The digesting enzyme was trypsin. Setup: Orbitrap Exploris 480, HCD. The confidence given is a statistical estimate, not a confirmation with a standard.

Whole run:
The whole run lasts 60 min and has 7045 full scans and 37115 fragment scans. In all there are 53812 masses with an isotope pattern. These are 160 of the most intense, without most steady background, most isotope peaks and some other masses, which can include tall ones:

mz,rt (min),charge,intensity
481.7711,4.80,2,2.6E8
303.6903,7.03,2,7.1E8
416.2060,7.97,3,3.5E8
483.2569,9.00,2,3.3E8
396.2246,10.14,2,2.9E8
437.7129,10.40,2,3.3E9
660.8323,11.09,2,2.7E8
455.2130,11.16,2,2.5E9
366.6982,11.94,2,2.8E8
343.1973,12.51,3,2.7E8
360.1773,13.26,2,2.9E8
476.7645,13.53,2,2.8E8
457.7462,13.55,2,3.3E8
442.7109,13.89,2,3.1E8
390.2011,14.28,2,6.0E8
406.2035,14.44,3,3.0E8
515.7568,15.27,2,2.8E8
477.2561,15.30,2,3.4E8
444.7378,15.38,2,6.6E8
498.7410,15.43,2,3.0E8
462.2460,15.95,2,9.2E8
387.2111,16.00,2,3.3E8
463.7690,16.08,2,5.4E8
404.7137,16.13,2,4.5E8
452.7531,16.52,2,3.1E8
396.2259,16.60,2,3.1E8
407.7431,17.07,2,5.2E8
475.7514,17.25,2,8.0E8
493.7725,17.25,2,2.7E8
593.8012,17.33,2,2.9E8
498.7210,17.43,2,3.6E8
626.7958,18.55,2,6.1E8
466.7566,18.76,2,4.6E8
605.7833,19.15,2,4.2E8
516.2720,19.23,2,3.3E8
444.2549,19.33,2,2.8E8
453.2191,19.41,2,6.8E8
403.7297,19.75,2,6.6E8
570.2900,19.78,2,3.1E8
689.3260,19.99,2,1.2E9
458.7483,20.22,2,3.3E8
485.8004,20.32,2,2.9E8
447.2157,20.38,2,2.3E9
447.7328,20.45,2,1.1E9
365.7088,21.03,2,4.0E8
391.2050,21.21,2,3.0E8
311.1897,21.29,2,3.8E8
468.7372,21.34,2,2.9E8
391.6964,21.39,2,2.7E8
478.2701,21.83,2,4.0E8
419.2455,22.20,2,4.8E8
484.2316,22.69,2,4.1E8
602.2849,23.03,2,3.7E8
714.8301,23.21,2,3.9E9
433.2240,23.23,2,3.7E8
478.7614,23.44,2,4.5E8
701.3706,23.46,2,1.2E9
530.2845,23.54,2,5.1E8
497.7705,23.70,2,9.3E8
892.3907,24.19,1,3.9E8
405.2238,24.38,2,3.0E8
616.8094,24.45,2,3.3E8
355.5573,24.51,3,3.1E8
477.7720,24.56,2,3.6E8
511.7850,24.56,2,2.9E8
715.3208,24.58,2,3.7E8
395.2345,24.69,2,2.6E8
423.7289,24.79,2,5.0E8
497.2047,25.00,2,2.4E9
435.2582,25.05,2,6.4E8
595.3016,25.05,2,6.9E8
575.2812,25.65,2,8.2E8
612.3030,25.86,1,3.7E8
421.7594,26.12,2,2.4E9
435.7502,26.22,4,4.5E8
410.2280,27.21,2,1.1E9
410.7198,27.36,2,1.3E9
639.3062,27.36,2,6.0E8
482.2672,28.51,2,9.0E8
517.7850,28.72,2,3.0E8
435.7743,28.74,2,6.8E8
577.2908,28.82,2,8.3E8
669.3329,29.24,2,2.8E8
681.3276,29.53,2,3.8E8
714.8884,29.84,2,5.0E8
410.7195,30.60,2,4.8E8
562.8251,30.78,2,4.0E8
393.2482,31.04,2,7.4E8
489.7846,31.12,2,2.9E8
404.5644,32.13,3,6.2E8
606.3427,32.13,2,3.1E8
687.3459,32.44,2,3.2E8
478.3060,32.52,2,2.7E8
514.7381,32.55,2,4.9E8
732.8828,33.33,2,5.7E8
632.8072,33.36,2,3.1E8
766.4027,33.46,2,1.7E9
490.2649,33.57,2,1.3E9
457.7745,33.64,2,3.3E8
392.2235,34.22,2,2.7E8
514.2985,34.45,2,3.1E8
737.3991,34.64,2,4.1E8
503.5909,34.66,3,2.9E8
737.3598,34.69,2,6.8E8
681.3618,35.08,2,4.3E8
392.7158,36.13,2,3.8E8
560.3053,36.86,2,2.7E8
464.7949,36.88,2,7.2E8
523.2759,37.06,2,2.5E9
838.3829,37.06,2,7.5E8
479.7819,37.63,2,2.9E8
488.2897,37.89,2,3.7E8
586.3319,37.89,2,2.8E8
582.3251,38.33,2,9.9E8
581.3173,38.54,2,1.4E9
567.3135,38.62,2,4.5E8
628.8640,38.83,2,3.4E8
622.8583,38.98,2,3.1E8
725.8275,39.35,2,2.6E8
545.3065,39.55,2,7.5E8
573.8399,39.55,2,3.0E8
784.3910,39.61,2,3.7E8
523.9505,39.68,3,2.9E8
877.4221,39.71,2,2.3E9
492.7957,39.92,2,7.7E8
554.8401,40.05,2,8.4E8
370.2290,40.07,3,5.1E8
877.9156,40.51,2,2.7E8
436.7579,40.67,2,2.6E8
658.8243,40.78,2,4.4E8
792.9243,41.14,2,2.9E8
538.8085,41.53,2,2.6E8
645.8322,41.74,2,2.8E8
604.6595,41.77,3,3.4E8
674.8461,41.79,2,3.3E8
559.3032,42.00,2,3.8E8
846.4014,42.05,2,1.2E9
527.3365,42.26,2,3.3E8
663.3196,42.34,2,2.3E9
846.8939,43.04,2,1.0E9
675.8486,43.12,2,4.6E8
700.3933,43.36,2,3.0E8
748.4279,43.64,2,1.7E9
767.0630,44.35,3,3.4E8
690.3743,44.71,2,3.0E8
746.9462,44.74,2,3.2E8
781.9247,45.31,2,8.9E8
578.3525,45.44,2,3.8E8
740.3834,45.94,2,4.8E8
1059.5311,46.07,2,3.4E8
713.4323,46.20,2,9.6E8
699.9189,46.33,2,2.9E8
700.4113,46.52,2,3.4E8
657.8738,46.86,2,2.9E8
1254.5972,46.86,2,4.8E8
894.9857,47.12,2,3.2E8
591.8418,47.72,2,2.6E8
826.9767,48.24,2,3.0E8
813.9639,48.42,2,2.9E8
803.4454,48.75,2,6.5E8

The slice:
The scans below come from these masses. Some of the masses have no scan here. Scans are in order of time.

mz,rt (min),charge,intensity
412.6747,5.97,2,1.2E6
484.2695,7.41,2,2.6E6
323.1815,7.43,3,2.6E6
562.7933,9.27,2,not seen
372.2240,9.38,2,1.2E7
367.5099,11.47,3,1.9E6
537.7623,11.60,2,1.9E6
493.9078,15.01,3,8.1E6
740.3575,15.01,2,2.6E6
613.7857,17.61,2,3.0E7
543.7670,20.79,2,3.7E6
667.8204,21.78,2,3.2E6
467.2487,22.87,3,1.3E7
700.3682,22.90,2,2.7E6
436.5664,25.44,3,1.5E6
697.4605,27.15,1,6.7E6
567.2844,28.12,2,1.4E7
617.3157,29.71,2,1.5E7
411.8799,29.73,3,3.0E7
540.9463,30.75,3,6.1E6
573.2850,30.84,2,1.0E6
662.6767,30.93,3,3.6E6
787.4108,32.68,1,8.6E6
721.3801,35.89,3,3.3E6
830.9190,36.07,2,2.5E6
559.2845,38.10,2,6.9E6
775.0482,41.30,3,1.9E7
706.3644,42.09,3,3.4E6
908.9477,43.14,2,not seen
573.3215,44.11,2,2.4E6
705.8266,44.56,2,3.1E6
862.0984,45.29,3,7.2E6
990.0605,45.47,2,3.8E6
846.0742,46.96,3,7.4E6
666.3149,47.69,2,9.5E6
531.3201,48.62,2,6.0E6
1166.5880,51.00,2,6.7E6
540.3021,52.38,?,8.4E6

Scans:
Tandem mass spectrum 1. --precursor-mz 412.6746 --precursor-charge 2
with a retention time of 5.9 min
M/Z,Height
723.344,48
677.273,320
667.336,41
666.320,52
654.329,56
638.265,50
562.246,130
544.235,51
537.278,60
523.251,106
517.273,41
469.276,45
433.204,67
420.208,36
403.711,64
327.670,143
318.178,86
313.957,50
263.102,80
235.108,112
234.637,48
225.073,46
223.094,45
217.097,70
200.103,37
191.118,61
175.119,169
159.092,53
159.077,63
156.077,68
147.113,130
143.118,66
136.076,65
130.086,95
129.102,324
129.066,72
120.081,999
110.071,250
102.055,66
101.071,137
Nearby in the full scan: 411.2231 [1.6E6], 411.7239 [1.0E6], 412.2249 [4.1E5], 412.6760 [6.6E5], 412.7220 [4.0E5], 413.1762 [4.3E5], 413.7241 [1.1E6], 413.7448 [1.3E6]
Top candidate: FDEDGNK - very high, 98%
Labelled peaks:
- 147.113: y1+
- 318.178: y3+
- 433.204: y4+
- 562.246: y5+
- 677.273: y6+
- 263.102: b2+
- 129.102: y1-H2O+
- 130.086: y1-NH3+
- 544.235: y5-H2O+
- 235.108: a2+
- 102.055: imm. E
- 120.081: imm. F

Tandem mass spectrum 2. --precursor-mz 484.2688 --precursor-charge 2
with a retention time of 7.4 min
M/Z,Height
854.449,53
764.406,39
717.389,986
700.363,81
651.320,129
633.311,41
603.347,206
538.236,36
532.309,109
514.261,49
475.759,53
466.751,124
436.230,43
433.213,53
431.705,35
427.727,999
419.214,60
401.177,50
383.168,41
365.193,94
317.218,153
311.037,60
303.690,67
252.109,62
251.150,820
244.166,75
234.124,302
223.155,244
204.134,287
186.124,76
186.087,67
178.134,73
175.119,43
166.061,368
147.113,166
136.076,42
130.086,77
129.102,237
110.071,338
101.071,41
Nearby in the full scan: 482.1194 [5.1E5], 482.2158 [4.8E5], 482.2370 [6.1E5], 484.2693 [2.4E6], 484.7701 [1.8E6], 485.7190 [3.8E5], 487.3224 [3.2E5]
Top candidate: LHNASQLGK - very high, 99%
Labelled peaks:
- 147.113: y1+
- 204.134: y2+
- 317.218: y3+
- 532.309: y5+
- 603.347: y6+
- 717.389: y7+
- 854.449: y8+
- 427.727: y8++
- 251.150: b2+
- 365.193: b3+
- 436.230: b4+
- 651.320: b6+
- 764.406: b7+
- 129.102: y1-H2O+
- 130.086: y1-NH3+
- 186.124: y2-H2O+
- 700.363: y7-NH3+
- 419.214: y8-NH3++
- 633.311: b6-H2O+
- 223.155: a2+
- 475.759: prec-NH3++
- 186.087: int NA
- 252.109: int HN
- 401.177: int NASQ
- 101.071: imm. Q
- 110.071: imm. H

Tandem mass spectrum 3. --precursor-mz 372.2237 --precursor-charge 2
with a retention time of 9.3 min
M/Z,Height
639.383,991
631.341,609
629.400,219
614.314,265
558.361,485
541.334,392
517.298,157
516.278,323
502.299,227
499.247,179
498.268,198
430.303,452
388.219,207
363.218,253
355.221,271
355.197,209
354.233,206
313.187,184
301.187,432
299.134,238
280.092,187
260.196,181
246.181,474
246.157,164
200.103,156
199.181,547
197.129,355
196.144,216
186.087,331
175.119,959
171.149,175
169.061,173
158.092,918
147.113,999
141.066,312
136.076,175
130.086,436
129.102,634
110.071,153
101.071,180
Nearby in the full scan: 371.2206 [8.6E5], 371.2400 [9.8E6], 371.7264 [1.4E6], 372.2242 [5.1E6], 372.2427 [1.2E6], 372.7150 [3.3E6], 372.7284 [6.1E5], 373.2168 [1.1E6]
Top candidate: NAQAIVK - very high, 99%
Labelled peaks:
- 147.113: y1+
- 246.181: y2+
- 430.303: y4+
- 558.361: y5+
- 629.400: y6+
- 186.087: b2+
- 498.268: b5+
- 129.102: y1-H2O+
- 130.086: y1-NH3+
- 541.334: y5-NH3+
- 169.061: b2-NH3+
- 158.092: a2+
- 363.218: prec-H2O++
- 313.187: int QAI
- 101.071: imm. Q

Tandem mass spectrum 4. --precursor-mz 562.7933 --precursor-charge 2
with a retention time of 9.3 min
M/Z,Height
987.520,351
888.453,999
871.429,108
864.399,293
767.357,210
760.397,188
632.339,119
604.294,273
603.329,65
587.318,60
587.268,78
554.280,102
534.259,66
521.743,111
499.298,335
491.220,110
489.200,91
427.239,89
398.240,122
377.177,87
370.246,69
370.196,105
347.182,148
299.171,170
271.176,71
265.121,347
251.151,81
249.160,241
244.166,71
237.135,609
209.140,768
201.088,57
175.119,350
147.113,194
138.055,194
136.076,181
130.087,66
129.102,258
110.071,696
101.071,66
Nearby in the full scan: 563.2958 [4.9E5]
Top candidate: HVQQALASDR - very high, 99%
Labelled peaks:
- 175.119: y1+
- 377.177: y3+
- 632.339: y6+
- 760.397: y7+
- 888.453: y8+
- 987.520: y9+
- 237.135: b2+
- 871.429: y8-NH3+
- 347.182: b3-H2O+
- 209.140: a2+
- 554.280: prec-NH3++
- 101.071: imm. Q
- 110.071: imm. H

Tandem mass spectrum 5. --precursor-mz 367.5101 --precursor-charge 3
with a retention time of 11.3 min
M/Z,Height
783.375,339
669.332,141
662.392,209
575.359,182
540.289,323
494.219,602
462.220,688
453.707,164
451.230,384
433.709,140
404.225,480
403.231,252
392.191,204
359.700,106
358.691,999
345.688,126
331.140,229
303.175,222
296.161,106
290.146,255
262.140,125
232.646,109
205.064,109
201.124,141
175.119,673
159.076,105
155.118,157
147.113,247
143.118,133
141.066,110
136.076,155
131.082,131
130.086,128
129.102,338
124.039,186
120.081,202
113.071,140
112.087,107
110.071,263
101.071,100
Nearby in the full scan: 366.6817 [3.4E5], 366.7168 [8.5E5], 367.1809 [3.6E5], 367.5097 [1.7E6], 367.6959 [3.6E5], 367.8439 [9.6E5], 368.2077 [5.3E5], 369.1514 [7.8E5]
Top candidate: LGM(+15.99)NEHLDR - very high, 99%
Labelled peaks:
- 175.119: y1+
- 290.146: y2+
- 403.231: y3+
- 540.289: y4+
- 669.332: y5+
- 783.375: y6+
- 392.191: y6++
- 494.219: y8++
- 462.220: y8-CH4SO++
- 143.118: a2+
- 110.071: imm. H
- 112.087: imm. R-NH3

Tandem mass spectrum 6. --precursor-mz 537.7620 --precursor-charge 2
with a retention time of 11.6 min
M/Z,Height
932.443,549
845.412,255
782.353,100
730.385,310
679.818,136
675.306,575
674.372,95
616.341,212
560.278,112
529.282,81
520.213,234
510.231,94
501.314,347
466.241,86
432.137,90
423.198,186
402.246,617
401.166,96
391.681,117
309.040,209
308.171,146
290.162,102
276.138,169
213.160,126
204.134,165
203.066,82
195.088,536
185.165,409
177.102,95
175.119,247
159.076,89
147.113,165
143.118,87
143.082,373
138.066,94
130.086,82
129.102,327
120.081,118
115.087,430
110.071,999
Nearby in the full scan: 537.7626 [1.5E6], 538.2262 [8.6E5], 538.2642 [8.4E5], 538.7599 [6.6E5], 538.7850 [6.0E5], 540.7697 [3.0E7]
Top candidate: AASDNDVGAVR - very high, 99%
Labelled peaks:
- 175.119: y1+
- 402.246: y4+
- 501.314: y5+
- 616.341: y6+
- 730.385: y7+
- 845.412: y8+
- 932.443: y9+
- 143.082: b2+
- 115.087: a2+
- 432.137: int SDND

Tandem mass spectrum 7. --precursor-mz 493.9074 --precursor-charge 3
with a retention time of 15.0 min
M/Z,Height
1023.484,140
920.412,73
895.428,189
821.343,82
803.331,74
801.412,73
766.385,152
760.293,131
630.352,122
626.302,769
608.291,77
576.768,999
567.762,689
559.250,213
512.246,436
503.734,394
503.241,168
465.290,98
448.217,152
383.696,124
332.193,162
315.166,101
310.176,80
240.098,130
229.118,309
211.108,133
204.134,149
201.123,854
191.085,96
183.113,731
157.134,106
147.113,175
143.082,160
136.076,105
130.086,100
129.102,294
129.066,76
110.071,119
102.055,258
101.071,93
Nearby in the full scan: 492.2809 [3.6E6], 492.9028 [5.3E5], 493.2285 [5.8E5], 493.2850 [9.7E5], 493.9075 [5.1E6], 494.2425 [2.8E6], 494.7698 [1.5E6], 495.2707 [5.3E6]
Top candidate: EVVEQEYRDQGK - very high, 99%
Labelled peaks:
- 147.113: y1+
- 204.134: y2+
- 332.193: y3+
- 766.385: y6+
- 383.696: y6++
- 895.428: y7+
- 448.217: y7++
- 1023.484: y8+
- 512.246: y8++
- 576.768: y9++
- 626.302: y10++
- 229.118: b2+
- 129.102: y1-H2O+
- 130.086: y1-NH3+
- 315.166: y3-NH3+
- 503.241: y8-H2O++
- 503.734: y8-NH3++
- 567.762: y9-H2O++
- 211.108: b2-H2O+
- 310.176: b3-H2O+
- 102.055: a1+
- 201.123: a2+
- 101.071: imm. Q
- 136.076: imm. Y

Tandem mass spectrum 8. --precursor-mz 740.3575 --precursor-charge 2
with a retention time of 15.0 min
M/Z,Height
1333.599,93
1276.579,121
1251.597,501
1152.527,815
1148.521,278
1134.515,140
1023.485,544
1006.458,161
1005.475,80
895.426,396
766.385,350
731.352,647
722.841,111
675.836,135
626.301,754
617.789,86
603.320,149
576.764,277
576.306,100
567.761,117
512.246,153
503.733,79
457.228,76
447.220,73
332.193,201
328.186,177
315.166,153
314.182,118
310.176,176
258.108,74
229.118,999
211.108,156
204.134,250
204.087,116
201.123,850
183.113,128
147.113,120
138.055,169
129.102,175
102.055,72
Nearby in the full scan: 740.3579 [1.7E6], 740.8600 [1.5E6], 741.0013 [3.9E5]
The same neutral mass as scan 7, in a different charge state and at about the same time. The peaks in common include that scan's y2+, y3+, y6+, y7+, y8+, y8++, y9++ and y10++.
Top candidate: EVVEQEYRDQGK - very high, 99%
Labelled peaks:
- 147.113: y1+
- 204.134: y2+
- 332.193: y3+
- 447.220: y4+
- 603.320: y5+
- 766.385: y6+
- 895.426: y7+
- 1023.485: y8+
- 512.246: y8++
- 1152.527: y9+
- 576.764: y9++
- 1251.597: y10+
- 626.301: y10++
- 675.836: y11++
- 229.118: b2+
- 328.186: b3+
- 457.228: b4+
- 1148.521: b9+
- 1276.579: b10+
- 1333.599: b11+
- 129.102: y1-H2O+
- 314.182: y3-H2O+
- 315.166: y3-NH3+
- 1005.475: y8-H2O+
- 1006.458: y8-NH3+
- 503.733: y8-NH3++
- 1134.515: y9-H2O+
- 567.761: y9-H2O++
- 617.789: y10-NH3++
- 211.108: b2-H2O+
- 310.176: b3-H2O+
- 102.055: a1+
- 201.123: a2+
- 731.352: prec-H2O++
- 258.108: int EQ

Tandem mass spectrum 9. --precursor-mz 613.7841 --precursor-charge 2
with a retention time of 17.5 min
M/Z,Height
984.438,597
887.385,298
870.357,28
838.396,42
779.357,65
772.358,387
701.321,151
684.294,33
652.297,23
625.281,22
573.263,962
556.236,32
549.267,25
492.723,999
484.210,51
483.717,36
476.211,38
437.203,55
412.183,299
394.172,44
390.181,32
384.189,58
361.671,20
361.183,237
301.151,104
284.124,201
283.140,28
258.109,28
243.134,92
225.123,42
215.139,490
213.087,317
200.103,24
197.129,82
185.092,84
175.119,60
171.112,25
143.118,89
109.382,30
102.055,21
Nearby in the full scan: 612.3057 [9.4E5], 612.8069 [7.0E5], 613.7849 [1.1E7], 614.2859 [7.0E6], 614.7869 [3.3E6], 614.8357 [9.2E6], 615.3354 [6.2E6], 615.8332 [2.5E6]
Top candidate: ELPDAQPDGER - very high, 99%
Labelled peaks:
- 175.119: y1+
- 361.183: y3+
- 476.211: y4+
- 573.263: y5+
- 701.321: y6+
- 772.358: y7+
- 887.385: y8+
- 984.438: y9+
- 492.723: y9++
- 549.267: y10++
- 243.134: b2+
- 556.236: y5-NH3+
- 684.294: y6-NH3+
- 870.357: y8-NH3+
- 483.717: y9-H2O++
- 484.210: y9-NH3++
- 225.123: b2-H2O+
- 437.203: b4-H2O+
- 102.055: a1+
- 215.139: a2+
- 185.092: int PD-CO
- 200.103: int AQ
- 213.087: int PD
- 284.124: int PDA
- 412.183: int PDAQ

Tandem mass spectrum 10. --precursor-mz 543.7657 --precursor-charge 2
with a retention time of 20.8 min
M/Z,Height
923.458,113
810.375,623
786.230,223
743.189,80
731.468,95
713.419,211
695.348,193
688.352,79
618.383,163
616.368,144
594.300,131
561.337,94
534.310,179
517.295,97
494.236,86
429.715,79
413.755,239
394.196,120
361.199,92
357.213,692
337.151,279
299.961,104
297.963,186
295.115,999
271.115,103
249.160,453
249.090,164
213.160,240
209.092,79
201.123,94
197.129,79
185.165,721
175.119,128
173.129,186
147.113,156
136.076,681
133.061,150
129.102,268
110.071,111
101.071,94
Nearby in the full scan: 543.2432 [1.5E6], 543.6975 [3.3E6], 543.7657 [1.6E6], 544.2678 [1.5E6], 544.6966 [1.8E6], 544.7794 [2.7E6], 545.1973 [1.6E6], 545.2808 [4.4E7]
Top candidate: YLDTGAQYR - very high, 99%
Labelled peaks:
- 175.119: y1+
- 594.300: y5+
- 695.348: y6+
- 810.375: y7+
- 923.458: y8+
- 249.160: a2+
- 101.071: imm. Q
- 136.076: imm. Y

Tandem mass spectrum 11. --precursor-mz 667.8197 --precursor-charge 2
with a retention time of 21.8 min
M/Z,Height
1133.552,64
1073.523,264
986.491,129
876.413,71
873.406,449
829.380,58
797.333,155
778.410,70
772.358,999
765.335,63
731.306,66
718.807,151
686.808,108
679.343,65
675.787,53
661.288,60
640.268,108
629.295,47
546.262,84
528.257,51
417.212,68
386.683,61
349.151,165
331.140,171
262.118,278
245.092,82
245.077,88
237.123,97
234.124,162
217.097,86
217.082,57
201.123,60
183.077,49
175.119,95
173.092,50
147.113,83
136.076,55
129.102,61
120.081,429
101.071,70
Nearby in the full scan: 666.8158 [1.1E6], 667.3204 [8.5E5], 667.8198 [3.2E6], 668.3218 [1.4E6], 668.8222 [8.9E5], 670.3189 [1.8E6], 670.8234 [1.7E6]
Top candidate: FNSLTPEQQRD - very high, 99%
Labelled peaks:
- 546.262: y4+
- 772.358: y6+
- 386.683: y6++
- 873.406: y7+
- 986.491: y8+
- 1073.523: y9+
- 262.118: b2+
- 349.151: b3+
- 528.257: y4-H2O+
- 245.092: b2-NH3+
- 331.140: b3-H2O+
- 234.124: a2+
- 201.123: int SL
- 101.071: imm. Q
- 120.081: imm. F

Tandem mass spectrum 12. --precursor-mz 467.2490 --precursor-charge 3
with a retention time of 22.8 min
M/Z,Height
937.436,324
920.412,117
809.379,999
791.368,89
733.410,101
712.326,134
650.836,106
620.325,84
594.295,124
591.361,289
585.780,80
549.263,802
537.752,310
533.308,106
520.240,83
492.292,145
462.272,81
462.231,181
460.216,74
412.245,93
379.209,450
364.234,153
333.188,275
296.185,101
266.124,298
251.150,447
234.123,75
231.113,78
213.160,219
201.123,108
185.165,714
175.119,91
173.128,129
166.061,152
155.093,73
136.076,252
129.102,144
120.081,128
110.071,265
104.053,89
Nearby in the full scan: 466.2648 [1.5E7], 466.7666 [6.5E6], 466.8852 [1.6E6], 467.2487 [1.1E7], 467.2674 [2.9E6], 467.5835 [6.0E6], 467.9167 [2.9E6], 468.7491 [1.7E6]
Top candidate: VLIHQPYSETGR - very high, 99%
Labelled peaks:
- 175.119: y1+
- 333.188: y3+
- 462.231: y4+
- 549.263: y5+
- 712.326: y6+
- 809.379: y7+
- 937.436: y8+
- 537.752: y9++
- 594.295: y10++
- 650.836: y11++
- 213.160: b2+
- 591.361: b5+
- 296.185: b5++
- 791.368: y7-H2O+
- 920.412: y8-NH3+
- 460.216: y8-H2O++
- 585.780: y10-NH3++
- 185.165: a2+
- 251.150: int IH
- 266.124: int HQ
- 364.234: int LIH
- 379.209: int IHQ
- 492.292: int LIHQ
- 110.071: imm. H
- 136.076: imm. Y

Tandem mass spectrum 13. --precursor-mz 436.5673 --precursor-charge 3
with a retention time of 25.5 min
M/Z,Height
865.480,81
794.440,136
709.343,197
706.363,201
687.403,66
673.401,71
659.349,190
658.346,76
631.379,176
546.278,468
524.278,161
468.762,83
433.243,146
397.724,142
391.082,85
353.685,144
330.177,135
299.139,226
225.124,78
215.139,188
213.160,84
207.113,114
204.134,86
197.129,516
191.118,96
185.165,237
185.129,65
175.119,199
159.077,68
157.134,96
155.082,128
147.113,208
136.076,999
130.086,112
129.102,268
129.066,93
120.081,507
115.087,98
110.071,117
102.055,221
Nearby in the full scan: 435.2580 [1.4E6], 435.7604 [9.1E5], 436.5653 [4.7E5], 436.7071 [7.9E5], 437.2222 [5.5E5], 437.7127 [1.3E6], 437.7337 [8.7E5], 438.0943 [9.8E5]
Top candidate: EIEAAYNELKK - very high, 99%
Labelled peaks:
- 147.113: y1+
- 631.379: y5+
- 794.440: y6+
- 397.724: y6++
- 865.480: y7+
- 433.243: y7++
- 468.762: y8++
- 129.102: y1-H2O+
- 130.086: y1-NH3+
- 524.278: y9-H2O++
- 225.124: b2-H2O+
- 102.055: a1+
- 215.139: a2+
- 136.076: imm. Y

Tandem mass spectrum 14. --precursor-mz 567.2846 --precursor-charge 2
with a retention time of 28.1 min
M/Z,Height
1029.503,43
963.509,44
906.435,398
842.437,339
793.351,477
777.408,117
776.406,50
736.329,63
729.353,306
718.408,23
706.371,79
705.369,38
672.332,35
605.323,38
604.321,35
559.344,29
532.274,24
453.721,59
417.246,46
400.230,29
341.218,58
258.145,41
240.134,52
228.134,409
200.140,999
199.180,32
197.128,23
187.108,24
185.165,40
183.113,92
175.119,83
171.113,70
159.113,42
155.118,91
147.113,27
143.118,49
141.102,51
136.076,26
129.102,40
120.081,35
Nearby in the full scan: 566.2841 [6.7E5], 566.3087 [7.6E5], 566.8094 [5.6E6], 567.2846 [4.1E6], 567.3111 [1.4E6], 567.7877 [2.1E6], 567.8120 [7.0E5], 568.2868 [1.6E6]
Top candidate: NIIGGM(+15.99)DLER - very high, 99%
Labelled peaks:
- 175.119: y1+
- 417.246: y3+
- 532.274: y4+
- 736.329: y6+
- 793.351: y7+
- 906.435: y8+
- 453.721: y8++
- 228.134: b2+
- 341.218: b3+
- 672.332: y6-CH4SO+
- 729.353: y7-CH4SO+
- 842.437: y8-CH4SO+
- 200.140: a2+
Probably co-isolated: VASVATGFPAGR (2+), giving b2+ 171.113, b3+ 258.145, y4+ 400.230, y6+ 604.321, y7+ 705.369, y8+ 776.406

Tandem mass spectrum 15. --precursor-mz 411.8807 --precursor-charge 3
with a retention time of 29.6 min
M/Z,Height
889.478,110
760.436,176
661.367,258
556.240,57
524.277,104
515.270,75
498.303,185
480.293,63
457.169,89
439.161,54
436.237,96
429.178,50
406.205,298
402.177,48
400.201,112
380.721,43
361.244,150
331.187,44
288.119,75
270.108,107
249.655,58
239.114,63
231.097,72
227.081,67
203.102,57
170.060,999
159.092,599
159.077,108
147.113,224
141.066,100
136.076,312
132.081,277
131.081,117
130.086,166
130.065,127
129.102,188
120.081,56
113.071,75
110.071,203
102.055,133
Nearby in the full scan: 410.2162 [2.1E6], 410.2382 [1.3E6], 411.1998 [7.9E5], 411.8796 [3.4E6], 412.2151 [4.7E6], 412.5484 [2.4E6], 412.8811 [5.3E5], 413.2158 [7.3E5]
Top candidate: WGTEVYHTLK - very high, 99%
Labelled peaks:
- 147.113: y1+
- 361.244: y3+
- 498.303: y4+
- 249.655: y4++
- 661.367: y5+
- 331.187: y5++
- 760.436: y6+
- 380.721: y6++
- 889.478: y7+
- 524.277: y9++
- 129.102: y1-H2O+
- 130.086: y1-NH3+
- 480.293: y4-H2O+
- 436.237: y7-H2O++
- 515.270: y9-H2O++
- 406.205: prec-NH3+++
- 131.081: int GT-CO
- 141.066: int GT-H2O
- 159.077: int GT
- 203.102: int TE-CO
- 231.097: int TE
- 239.114: int HT
- 270.108: int GTE-H2O
- 288.119: int GTE
- 400.201: int VYH
- 402.177: int YHT
- 102.055: imm. E
- 110.071: imm. H
- 136.076: imm. Y
- 159.092: imm. W

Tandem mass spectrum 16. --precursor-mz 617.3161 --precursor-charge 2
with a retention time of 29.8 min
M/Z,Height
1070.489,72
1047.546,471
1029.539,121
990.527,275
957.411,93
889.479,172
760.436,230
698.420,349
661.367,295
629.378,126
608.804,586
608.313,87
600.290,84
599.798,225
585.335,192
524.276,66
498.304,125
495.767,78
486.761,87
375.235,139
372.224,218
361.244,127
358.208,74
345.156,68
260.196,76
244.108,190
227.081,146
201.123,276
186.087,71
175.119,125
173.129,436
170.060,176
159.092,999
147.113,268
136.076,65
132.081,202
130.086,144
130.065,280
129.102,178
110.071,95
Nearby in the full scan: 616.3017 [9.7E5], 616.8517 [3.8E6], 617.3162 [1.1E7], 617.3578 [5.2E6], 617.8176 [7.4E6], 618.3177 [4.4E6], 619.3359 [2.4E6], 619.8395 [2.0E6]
Same neutral mass as scan 15, at another charge and at about the same time. Recurring here: scan 15's y1+, y3+, y4+, y5+, y6+, y7+ and y9++.
Top candidate: WGTEVYHTLK - very high, 99%
Labelled peaks:
- 147.113: y1+
- 260.196: y2+
- 361.244: y3+
- 498.304: y4+
- 661.367: y5+
- 760.436: y6+
- 889.479: y7+
- 990.527: y8+
- 495.767: y8++
- 1047.546: y9+
- 524.276: y9++
- 244.108: b2+
- 345.156: b3+
- 129.102: y1-H2O+
- 130.086: y1-NH3+
- 486.761: y8-H2O++
- 1029.539: y9-H2O+
- 608.313: prec-H2O++
- 608.804: prec-NH3++
- 110.071: imm. H
- 136.076: imm. Y
- 159.092: imm. W

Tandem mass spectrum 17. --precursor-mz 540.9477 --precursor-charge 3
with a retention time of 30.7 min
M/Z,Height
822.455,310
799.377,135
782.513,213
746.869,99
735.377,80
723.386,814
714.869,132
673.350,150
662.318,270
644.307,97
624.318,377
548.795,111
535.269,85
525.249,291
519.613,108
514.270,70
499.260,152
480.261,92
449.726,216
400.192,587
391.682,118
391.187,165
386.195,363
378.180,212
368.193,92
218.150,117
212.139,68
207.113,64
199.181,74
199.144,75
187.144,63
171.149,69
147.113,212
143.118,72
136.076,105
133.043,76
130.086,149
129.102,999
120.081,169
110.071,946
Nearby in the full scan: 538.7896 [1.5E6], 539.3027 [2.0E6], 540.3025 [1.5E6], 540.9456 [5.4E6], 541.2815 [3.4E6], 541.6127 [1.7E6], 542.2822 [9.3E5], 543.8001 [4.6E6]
Top candidate: KM(+15.99)LDASHVVVFC(+57.02)AK - very high, 99%
Labelled peaks:
- 147.113: y1+
- 218.150: y2+
- 378.180: y3+
- 525.249: y4+
- 624.318: y5+
- 723.386: y6+
- 822.455: y7+
- 480.261: y8++
- 673.350: y12++
- 746.869: y13++
- 662.318: b6+
- 799.377: b7+
- 400.192: b7++
- 449.726: b8++
- 499.260: b9++
- 548.795: b10++
- 129.102: y1-H2O+
- 130.086: y1-NH3+
- 714.869: y13-CH4SO++
- 212.139: b2-CH4SO+
- 644.307: b6-H2O+
- 735.377: b7-CH4SO+
- 391.187: b7-H2O++
- 391.682: b7-NH3++
- 519.613: prec-CH4SO+++
- 535.269: prec-NH3+++
- 171.149: int VV-CO
- 199.144: int VV
- 110.071: imm. H
- 120.081: imm. F
- 133.043: imm. C(cam)

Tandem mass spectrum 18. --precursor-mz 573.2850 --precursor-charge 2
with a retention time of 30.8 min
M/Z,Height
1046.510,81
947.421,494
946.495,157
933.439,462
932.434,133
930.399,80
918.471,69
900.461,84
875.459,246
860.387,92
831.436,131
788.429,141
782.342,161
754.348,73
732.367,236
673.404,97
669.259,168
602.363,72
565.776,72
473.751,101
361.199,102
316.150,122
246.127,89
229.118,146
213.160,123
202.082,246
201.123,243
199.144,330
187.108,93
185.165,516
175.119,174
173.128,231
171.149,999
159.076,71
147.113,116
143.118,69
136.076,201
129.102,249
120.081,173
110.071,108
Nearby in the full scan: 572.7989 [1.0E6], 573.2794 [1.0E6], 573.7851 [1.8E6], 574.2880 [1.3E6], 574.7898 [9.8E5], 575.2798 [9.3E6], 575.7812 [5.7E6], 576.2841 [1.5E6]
Top candidate: VVSGGTDNHLF - moderate, 65%
Labelled peaks:
- 860.387: y8+
- 947.421: y9+
- 1046.510: y10+
- 199.144: b2+
- 930.399: y9-NH3+
- 171.149: a2+
- 202.082: int SGG
- 110.071: imm. H
- 120.081: imm. F

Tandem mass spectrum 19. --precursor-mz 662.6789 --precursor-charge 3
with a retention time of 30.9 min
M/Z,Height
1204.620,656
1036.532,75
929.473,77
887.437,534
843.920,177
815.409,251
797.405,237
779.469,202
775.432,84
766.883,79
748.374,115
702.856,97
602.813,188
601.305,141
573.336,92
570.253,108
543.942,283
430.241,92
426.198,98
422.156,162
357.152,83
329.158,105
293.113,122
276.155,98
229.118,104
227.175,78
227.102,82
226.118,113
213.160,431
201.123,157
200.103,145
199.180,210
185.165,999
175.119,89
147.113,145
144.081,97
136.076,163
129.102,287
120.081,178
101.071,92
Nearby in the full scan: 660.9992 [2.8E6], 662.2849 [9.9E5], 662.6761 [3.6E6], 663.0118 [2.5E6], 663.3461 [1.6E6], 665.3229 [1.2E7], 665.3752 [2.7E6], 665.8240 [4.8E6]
Top candidate: VLSGPQAQ(+0.98)PAGDKAEFIEK - moderate, 80%; VLSGPQ(+0.98)AQPAGDKAEFIEK - very low, 15%
The peaks do not settle the modification site.
Labelled peaks, taking the likeliest candidate:
- 147.113: y1+
- 276.155: y2+
- 1036.532: y9+
- 1204.620: y11+
- 602.813: y11++
- 702.856: y13++
- 766.883: y14++
- 815.409: y15++
- 843.920: y16++
- 887.437: y17++
- 213.160: b2+
- 129.102: y1-H2O+
- 185.165: a2+
- 200.103: int QA
- 201.123: int LS
- 226.118: int PQ
- 227.102: int Q(+0.98)P
- 426.198: int PQAQ(+0.98)
- 101.071: imm. Q
- 120.081: imm. F

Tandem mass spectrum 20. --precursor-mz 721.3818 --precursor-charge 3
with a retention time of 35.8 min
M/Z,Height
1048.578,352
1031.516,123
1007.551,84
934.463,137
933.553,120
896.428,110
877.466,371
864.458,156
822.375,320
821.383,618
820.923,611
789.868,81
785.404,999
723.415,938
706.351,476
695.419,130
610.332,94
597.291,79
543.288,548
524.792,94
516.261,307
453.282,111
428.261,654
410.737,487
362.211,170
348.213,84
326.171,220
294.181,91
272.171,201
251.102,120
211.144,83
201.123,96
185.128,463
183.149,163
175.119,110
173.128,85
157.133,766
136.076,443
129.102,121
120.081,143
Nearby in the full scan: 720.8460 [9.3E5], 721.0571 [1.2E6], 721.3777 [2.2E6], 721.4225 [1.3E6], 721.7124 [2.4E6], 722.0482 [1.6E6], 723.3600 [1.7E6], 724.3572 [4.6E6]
Top candidate: no reliable match

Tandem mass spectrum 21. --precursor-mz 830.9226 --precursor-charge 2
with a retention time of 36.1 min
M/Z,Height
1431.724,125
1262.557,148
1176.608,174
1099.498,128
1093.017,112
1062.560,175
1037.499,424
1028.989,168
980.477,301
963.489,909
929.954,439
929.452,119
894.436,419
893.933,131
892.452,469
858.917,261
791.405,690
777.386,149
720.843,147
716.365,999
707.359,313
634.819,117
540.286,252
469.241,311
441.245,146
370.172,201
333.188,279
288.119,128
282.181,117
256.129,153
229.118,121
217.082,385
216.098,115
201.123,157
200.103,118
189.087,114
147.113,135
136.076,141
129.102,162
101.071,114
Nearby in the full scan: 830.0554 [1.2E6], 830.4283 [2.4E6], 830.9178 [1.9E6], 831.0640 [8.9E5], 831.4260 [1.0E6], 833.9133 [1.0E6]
Top candidate: VEPGTNVATPVFDGTR at M+1 - high, 90%
Labelled peaks:
- 333.188: y3+
- 791.405: y7+
- 892.452: y8+
- 963.489: y9+
- 1062.560: y10+
- 1176.608: y11+
- 1431.724: y14+
- 716.365: y14++
- 229.118: b2+
- 707.359: y14-H2O++
- 201.123: a2+
- 216.098: int TN
- 256.129: int PGT
- 370.172: int PGTN
- 469.241: int PGTNV

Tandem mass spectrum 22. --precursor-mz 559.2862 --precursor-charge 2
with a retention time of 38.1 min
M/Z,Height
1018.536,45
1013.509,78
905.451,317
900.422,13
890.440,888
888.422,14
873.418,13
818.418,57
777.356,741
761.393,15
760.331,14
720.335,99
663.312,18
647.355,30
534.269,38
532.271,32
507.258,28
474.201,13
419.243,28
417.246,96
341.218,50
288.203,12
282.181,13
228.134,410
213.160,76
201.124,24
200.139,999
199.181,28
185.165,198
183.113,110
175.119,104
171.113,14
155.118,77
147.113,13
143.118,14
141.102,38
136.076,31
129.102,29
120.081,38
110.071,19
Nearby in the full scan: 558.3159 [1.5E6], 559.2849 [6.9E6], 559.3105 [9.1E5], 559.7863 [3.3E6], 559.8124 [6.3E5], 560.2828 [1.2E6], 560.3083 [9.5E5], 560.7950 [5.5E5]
Compared with scan 14, the neutral mass is about 16.00 Da lighter. Recurring here: that scan's b2+, b3+, y1+, y3+ and y4+. Shifted by that mass: that scan's y6+ to 720.335, y7+ to 777.356, y8+ to 890.440.
Top candidate: NIIGGMDLER - very high, 99%
Labelled peaks:
- 175.119: y1+
- 417.246: y3+
- 532.271: y4+
- 663.312: y5+
- 720.335: y6+
- 777.356: y7+
- 890.440: y8+
- 228.134: b2+
- 341.218: b3+
- 760.331: y7-NH3+
- 873.418: y8-NH3+
- 200.139: a2+
- 143.118: int IG-CO
- 171.113: int IG

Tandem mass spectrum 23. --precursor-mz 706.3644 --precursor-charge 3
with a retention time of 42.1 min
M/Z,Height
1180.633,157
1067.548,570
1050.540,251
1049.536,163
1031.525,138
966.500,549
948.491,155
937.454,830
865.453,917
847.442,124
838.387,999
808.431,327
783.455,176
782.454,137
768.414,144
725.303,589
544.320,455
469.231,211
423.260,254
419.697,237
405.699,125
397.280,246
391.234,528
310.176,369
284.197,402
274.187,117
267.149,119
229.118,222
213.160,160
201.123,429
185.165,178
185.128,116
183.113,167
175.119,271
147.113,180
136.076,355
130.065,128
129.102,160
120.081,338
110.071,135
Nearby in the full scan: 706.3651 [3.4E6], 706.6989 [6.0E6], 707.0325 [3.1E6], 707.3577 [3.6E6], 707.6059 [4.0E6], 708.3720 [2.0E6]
Top candidate: AC(+57.02)HAEGVLVLTTGTYGNVVR - very high, 99%
Labelled peaks:
- 175.119: y1+
- 274.187: y2+
- 544.320: y5+
- 808.431: y7+
- 865.453: y8+
- 966.500: y9+
- 1067.548: y10+
- 1180.633: y11+
- 725.303: b7+
- 838.387: b8+
- 419.697: b8++
- 937.454: b9+
- 469.231: b9++
- 1050.540: b10+
- 847.442: y8-H2O+
- 948.491: y9-H2O+
- 1049.536: y10-H2O+
- 185.165: int VL-CO
- 213.160: int VL
- 110.071: imm. H
- 136.076: imm. Y

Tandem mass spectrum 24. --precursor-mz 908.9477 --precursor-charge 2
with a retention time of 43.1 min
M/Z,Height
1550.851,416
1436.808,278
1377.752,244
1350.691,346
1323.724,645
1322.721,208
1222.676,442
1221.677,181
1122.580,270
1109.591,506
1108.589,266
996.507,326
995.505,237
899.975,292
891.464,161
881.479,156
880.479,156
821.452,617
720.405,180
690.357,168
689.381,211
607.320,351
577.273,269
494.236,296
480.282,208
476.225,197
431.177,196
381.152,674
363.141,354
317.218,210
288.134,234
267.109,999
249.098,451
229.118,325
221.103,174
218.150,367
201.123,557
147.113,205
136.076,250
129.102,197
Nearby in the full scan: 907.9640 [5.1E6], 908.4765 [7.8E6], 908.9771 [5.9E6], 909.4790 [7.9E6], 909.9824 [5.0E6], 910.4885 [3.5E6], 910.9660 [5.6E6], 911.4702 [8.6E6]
Top candidate: none found

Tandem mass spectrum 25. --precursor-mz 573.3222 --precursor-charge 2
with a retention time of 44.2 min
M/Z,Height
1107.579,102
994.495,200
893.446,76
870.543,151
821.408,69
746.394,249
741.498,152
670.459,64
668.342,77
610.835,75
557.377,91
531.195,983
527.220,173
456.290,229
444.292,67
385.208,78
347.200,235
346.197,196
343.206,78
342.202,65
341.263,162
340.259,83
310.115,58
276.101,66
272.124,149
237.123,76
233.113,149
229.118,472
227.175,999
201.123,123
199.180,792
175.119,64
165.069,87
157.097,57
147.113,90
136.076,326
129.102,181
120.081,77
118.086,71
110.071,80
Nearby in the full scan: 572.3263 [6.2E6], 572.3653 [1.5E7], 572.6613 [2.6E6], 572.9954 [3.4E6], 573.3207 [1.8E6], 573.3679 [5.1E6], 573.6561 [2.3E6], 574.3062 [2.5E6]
Top candidate: M(+15.99)QEALLAVVR - high, 90%
Labelled peaks:
- 175.119: y1+
- 444.292: y4+
- 557.377: y5+
- 670.459: y6+
- 741.498: y7+
- 870.543: y8+
- 276.101: b2+

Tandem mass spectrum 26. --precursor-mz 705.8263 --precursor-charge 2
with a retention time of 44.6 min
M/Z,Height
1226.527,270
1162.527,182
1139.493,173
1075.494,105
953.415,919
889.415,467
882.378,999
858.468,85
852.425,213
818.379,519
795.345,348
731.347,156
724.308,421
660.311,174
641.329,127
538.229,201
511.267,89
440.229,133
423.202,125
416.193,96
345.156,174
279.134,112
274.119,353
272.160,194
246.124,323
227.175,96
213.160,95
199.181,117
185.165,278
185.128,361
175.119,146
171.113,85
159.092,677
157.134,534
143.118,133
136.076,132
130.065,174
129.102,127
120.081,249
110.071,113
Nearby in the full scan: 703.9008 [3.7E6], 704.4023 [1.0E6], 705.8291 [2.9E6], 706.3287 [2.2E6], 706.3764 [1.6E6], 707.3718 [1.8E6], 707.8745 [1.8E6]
Top candidate: ALSWASAWDM(+15.99)TR - very high, 99%
Labelled peaks:
- 175.119: y1+
- 423.202: y3+
- 538.229: y4+
- 724.308: y5+
- 795.345: y6+
- 882.378: y7+
- 953.415: y8+
- 1139.493: y9+
- 1226.527: y10+
- 185.128: b2+
- 272.160: b3+
- 660.311: y5-CH4SO+
- 731.347: y6-CH4SO+
- 818.379: y7-CH4SO+
- 889.415: y8-CH4SO+
- 1075.494: y9-CH4SO+
- 1162.527: y10-CH4SO+
- 440.229: b4-H2O+
- 511.267: b5-H2O+
- 157.134: a2+
- 246.124: int SW-CO
- 274.119: int SW
- 345.156: int SWA
- 416.193: int WASA
- 159.092: imm. W

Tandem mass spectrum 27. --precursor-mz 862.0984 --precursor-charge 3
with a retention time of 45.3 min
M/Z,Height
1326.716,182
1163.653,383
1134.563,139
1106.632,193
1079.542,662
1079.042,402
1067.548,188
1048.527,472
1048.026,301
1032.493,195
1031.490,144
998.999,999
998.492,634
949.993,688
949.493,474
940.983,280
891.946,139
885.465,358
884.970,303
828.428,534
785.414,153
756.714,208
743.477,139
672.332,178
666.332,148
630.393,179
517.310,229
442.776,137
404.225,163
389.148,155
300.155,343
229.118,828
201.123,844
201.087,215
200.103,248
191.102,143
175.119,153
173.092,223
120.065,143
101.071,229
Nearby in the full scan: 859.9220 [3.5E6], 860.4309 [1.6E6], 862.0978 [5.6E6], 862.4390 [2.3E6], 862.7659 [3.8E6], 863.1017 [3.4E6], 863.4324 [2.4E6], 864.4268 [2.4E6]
Top candidate: DLAQC(+57.02)VEISNQYGPEHLIIQTR - very high, 99%
Labelled peaks:
- 175.119: y1+
- 404.225: y3+
- 517.310: y4+
- 630.393: y5+
- 743.477: y6+
- 1106.632: y9+
- 1163.653: y10+
- 1326.716: y11+
- 828.428: y14++
- 884.970: y15++
- 949.493: y16++
- 1079.042: y18++
- 229.118: b2+
- 300.155: b3+
- 940.983: y16-NH3++
- 1134.563: y19-NH3++
- 201.123: a2+
- 200.103: int AQ
- 389.148: int C(+57.02)VE
- 101.071: imm. Q
- 885.465: y15++ M+1
- 949.993: y16++ M+1
- 1079.542: y18++ M+1

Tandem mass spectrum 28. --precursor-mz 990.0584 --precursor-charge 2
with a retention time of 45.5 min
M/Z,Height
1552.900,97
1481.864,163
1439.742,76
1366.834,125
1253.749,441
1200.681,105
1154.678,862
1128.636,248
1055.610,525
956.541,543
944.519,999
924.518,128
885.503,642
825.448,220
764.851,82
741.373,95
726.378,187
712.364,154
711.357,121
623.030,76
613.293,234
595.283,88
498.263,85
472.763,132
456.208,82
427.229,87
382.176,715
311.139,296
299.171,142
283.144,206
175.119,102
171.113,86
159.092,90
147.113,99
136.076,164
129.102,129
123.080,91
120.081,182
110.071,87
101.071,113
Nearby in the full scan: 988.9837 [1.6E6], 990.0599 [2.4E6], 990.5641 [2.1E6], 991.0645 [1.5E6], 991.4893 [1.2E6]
Top candidate: IGQQADLVVVAPATADVLAK - very high, 99%
Labelled peaks:
- 147.113: y1+
- 885.503: y9+
- 956.541: y10+
- 1055.610: y11+
- 1154.678: y12+
- 1253.749: y13+
- 1366.834: y14+
- 1481.864: y15+
- 1552.900: y16+
- 171.113: b2+
- 299.171: b3+
- 427.229: b4+
- 498.263: b5+
- 613.293: b6+
- 726.378: b7+
- 825.448: b8+
- 924.518: b9+
- 129.102: y1-H2O+
- 595.283: b6-H2O+
- 456.208: int PATAD
- 101.071: imm. Q

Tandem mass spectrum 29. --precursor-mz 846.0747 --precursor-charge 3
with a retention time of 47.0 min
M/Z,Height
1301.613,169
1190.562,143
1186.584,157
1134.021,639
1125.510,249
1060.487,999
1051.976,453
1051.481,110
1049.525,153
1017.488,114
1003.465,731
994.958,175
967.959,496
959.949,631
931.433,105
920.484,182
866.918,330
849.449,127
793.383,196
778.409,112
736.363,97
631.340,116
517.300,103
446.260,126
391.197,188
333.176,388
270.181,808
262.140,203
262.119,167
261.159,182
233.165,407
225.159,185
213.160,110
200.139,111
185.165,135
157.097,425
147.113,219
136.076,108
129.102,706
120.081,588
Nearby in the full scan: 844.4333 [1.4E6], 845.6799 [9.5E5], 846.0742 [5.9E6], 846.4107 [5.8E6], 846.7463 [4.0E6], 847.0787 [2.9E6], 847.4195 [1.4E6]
Top candidate: GVLFNSGEFNGLDHEAAFNAIADK - very high, 99%
Labelled peaks:
- 147.113: y1+
- 262.140: y2+
- 333.176: y3+
- 446.260: y4+
- 517.300: y5+
- 631.340: y6+
- 778.409: y7+
- 849.449: y8+
- 920.484: y9+
- 1049.525: y10+
- 1186.584: y11+
- 1301.613: y12+
- 736.363: y14++
- 793.383: y15++
- 866.918: y16++
- 931.433: y17++
- 959.949: y18++
- 1003.465: y19++
- 1060.487: y20++
- 1134.021: y21++
- 1190.562: y22++
- 157.097: b2+
- 270.181: b3+
- 994.958: y19-NH3++
- 1051.481: y20-H2O++
- 1051.976: y20-NH3++
- 1125.510: y21-NH3++
- 129.102: a2+
- 185.165: int VL-CO
- 213.160: int VL
- 233.165: int LF-CO
- 261.159: int LF
- 262.119: int FN
- 120.081: imm. F

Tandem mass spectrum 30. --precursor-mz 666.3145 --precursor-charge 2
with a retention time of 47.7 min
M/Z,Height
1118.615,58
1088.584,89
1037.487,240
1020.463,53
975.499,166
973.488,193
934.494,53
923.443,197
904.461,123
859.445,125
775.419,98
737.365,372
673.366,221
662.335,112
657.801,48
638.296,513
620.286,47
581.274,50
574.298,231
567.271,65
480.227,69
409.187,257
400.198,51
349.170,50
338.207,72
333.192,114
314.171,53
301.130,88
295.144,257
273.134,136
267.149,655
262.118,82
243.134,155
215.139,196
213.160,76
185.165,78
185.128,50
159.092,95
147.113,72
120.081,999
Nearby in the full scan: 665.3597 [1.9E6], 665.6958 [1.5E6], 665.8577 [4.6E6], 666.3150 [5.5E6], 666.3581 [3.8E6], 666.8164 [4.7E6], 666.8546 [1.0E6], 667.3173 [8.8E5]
Top candidate: FFNWVGTM(+15.99)WK - very high, 99%
Labelled peaks:
- 147.113: y1+
- 333.192: y2+
- 480.227: y3+
- 581.274: y4+
- 638.296: y5+
- 737.365: y6+
- 923.443: y7+
- 1037.487: y8+
- 295.144: b2+
- 409.187: b3+
- 574.298: y5-CH4SO+
- 620.286: y5-H2O+
- 673.366: y6-CH4SO+
- 859.445: y7-CH4SO+
- 973.488: y8-CH4SO+
- 1020.463: y8-NH3+
- 267.149: a2+
- 657.801: prec-NH3++
- 262.118: int FN
- 273.134: int NW-CO
- 301.130: int NW
- 400.198: int NWV
- 120.081: imm. F
- 159.092: imm. W

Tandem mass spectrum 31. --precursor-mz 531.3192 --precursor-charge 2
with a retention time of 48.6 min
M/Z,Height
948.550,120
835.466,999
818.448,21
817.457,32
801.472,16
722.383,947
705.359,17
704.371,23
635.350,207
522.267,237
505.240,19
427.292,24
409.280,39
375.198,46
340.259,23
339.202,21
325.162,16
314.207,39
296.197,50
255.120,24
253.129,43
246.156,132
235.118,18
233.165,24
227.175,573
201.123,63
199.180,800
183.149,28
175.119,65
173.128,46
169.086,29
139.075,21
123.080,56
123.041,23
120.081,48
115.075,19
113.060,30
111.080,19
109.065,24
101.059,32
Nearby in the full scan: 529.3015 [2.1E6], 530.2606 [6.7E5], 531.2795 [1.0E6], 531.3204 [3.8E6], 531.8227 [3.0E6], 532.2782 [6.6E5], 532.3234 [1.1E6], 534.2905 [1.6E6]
Top candidate: LLISLFEAR - very high, 99%
Labelled peaks:
- 175.119: y1+
- 246.156: y2+
- 375.198: y3+
- 522.267: y4+
- 635.350: y5+
- 722.383: y6+
- 835.466: y7+
- 948.550: y8+
- 227.175: b2+
- 340.259: b3+
- 427.292: b4+
- 505.240: y4-NH3+
- 704.371: y6-H2O+
- 705.359: y6-NH3+
- 817.457: y7-H2O+
- 409.280: b4-H2O+
- 199.180: a2+
- 173.128: int IS-CO
- 201.123: int IS
- 296.197: int LIS-H2O
- 314.207: int LIS
- 120.081: imm. F

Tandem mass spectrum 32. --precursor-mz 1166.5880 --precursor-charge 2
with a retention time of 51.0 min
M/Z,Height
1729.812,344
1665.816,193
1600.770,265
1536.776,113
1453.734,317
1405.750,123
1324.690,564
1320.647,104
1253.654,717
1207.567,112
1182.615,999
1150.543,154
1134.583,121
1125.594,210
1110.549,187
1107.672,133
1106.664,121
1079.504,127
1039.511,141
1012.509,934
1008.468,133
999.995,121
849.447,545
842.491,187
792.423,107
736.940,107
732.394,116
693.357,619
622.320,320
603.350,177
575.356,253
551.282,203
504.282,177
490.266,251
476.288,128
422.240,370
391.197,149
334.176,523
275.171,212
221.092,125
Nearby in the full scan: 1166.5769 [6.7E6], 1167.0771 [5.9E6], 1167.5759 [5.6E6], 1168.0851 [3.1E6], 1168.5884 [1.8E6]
Top candidate: YGILGVEM(+15.99)EAAGIYGVAAEFGAK - high, 90%
Labelled peaks:
- 275.171: y3+
- 422.240: y4+
- 551.282: y5+
- 622.320: y6+
- 693.357: y7+
- 792.423: y8+
- 849.447: y9+
- 1012.509: y10+
- 1125.594: y11+
- 1182.615: y12+
- 1253.654: y13+
- 1324.690: y14+
- 1453.734: y15+
- 1600.770: y16+
- 1729.812: y17+
- 999.995: y20++
- 221.092: b2+
- 334.176: b3+
- 504.282: b5+
- 603.350: b6+
- 732.394: b7+
- 1008.468: b9+
- 1079.504: b10+
- 1150.543: b11+
- 1207.567: b12+
- 1320.647: b13+
- 1536.776: y16-CH4SO+
- 1665.816: y17-CH4SO+
- 476.288: a5+
- 575.356: a6+
- 1134.583: prec-CH4SO++
- 391.197: int GIYG

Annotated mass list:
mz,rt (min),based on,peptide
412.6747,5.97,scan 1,FDEDGNK
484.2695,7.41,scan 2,LHNASQLGK
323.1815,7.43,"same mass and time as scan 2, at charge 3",LHNASQLGK
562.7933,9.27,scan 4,HVQQALASDR
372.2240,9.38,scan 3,NAQAIVK
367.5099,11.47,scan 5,LGM(+15.99)NEHLDR
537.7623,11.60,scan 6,AASDNDVGAVR
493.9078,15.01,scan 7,EVVEQEYRDQGK
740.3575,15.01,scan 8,EVVEQEYRDQGK
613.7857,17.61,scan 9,ELPDAQPDGER
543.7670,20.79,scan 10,YLDTGAQYR
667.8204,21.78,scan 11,FNSLTPEQQRD
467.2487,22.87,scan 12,VLIHQPYSETGR
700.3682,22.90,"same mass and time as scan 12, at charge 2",VLIHQPYSETGR
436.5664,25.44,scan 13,EIEAAYNELKK
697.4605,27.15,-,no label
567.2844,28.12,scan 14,NIIGGM(+15.99)DLER
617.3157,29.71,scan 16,WGTEVYHTLK
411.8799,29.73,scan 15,WGTEVYHTLK
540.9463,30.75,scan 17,KM(+15.99)LDASHVVVFC(+57.02)AK
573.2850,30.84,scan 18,VVSGGTDNHLF (uncertain)
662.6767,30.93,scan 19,VLSGPQAQ(+0.98)PAGDKAEFIEK (site uncertain)
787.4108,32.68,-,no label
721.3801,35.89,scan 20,no label
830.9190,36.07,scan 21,VEPGTNVATPVFDGTR at M+1
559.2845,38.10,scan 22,NIIGGMDLER
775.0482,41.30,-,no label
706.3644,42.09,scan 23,AC(+57.02)HAEGVLVLTTGTYGNVVR
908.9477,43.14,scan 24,no label
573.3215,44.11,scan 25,M(+15.99)QEALLAVVR
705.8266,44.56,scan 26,ALSWASAWDM(+15.99)TR
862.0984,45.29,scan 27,DLAQC(+57.02)VEISNQYGPEHLIIQTR
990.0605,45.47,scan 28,IGQQADLVVVAPATADVLAK
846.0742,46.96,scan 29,GVLFNSGEFNGLDHEAAFNAIADK
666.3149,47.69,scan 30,FFNWVGTM(+15.99)WK
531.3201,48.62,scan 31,LLISLFEAR
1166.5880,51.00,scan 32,YGILGVEM(+15.99)EAAGIYGVAAEFGAK
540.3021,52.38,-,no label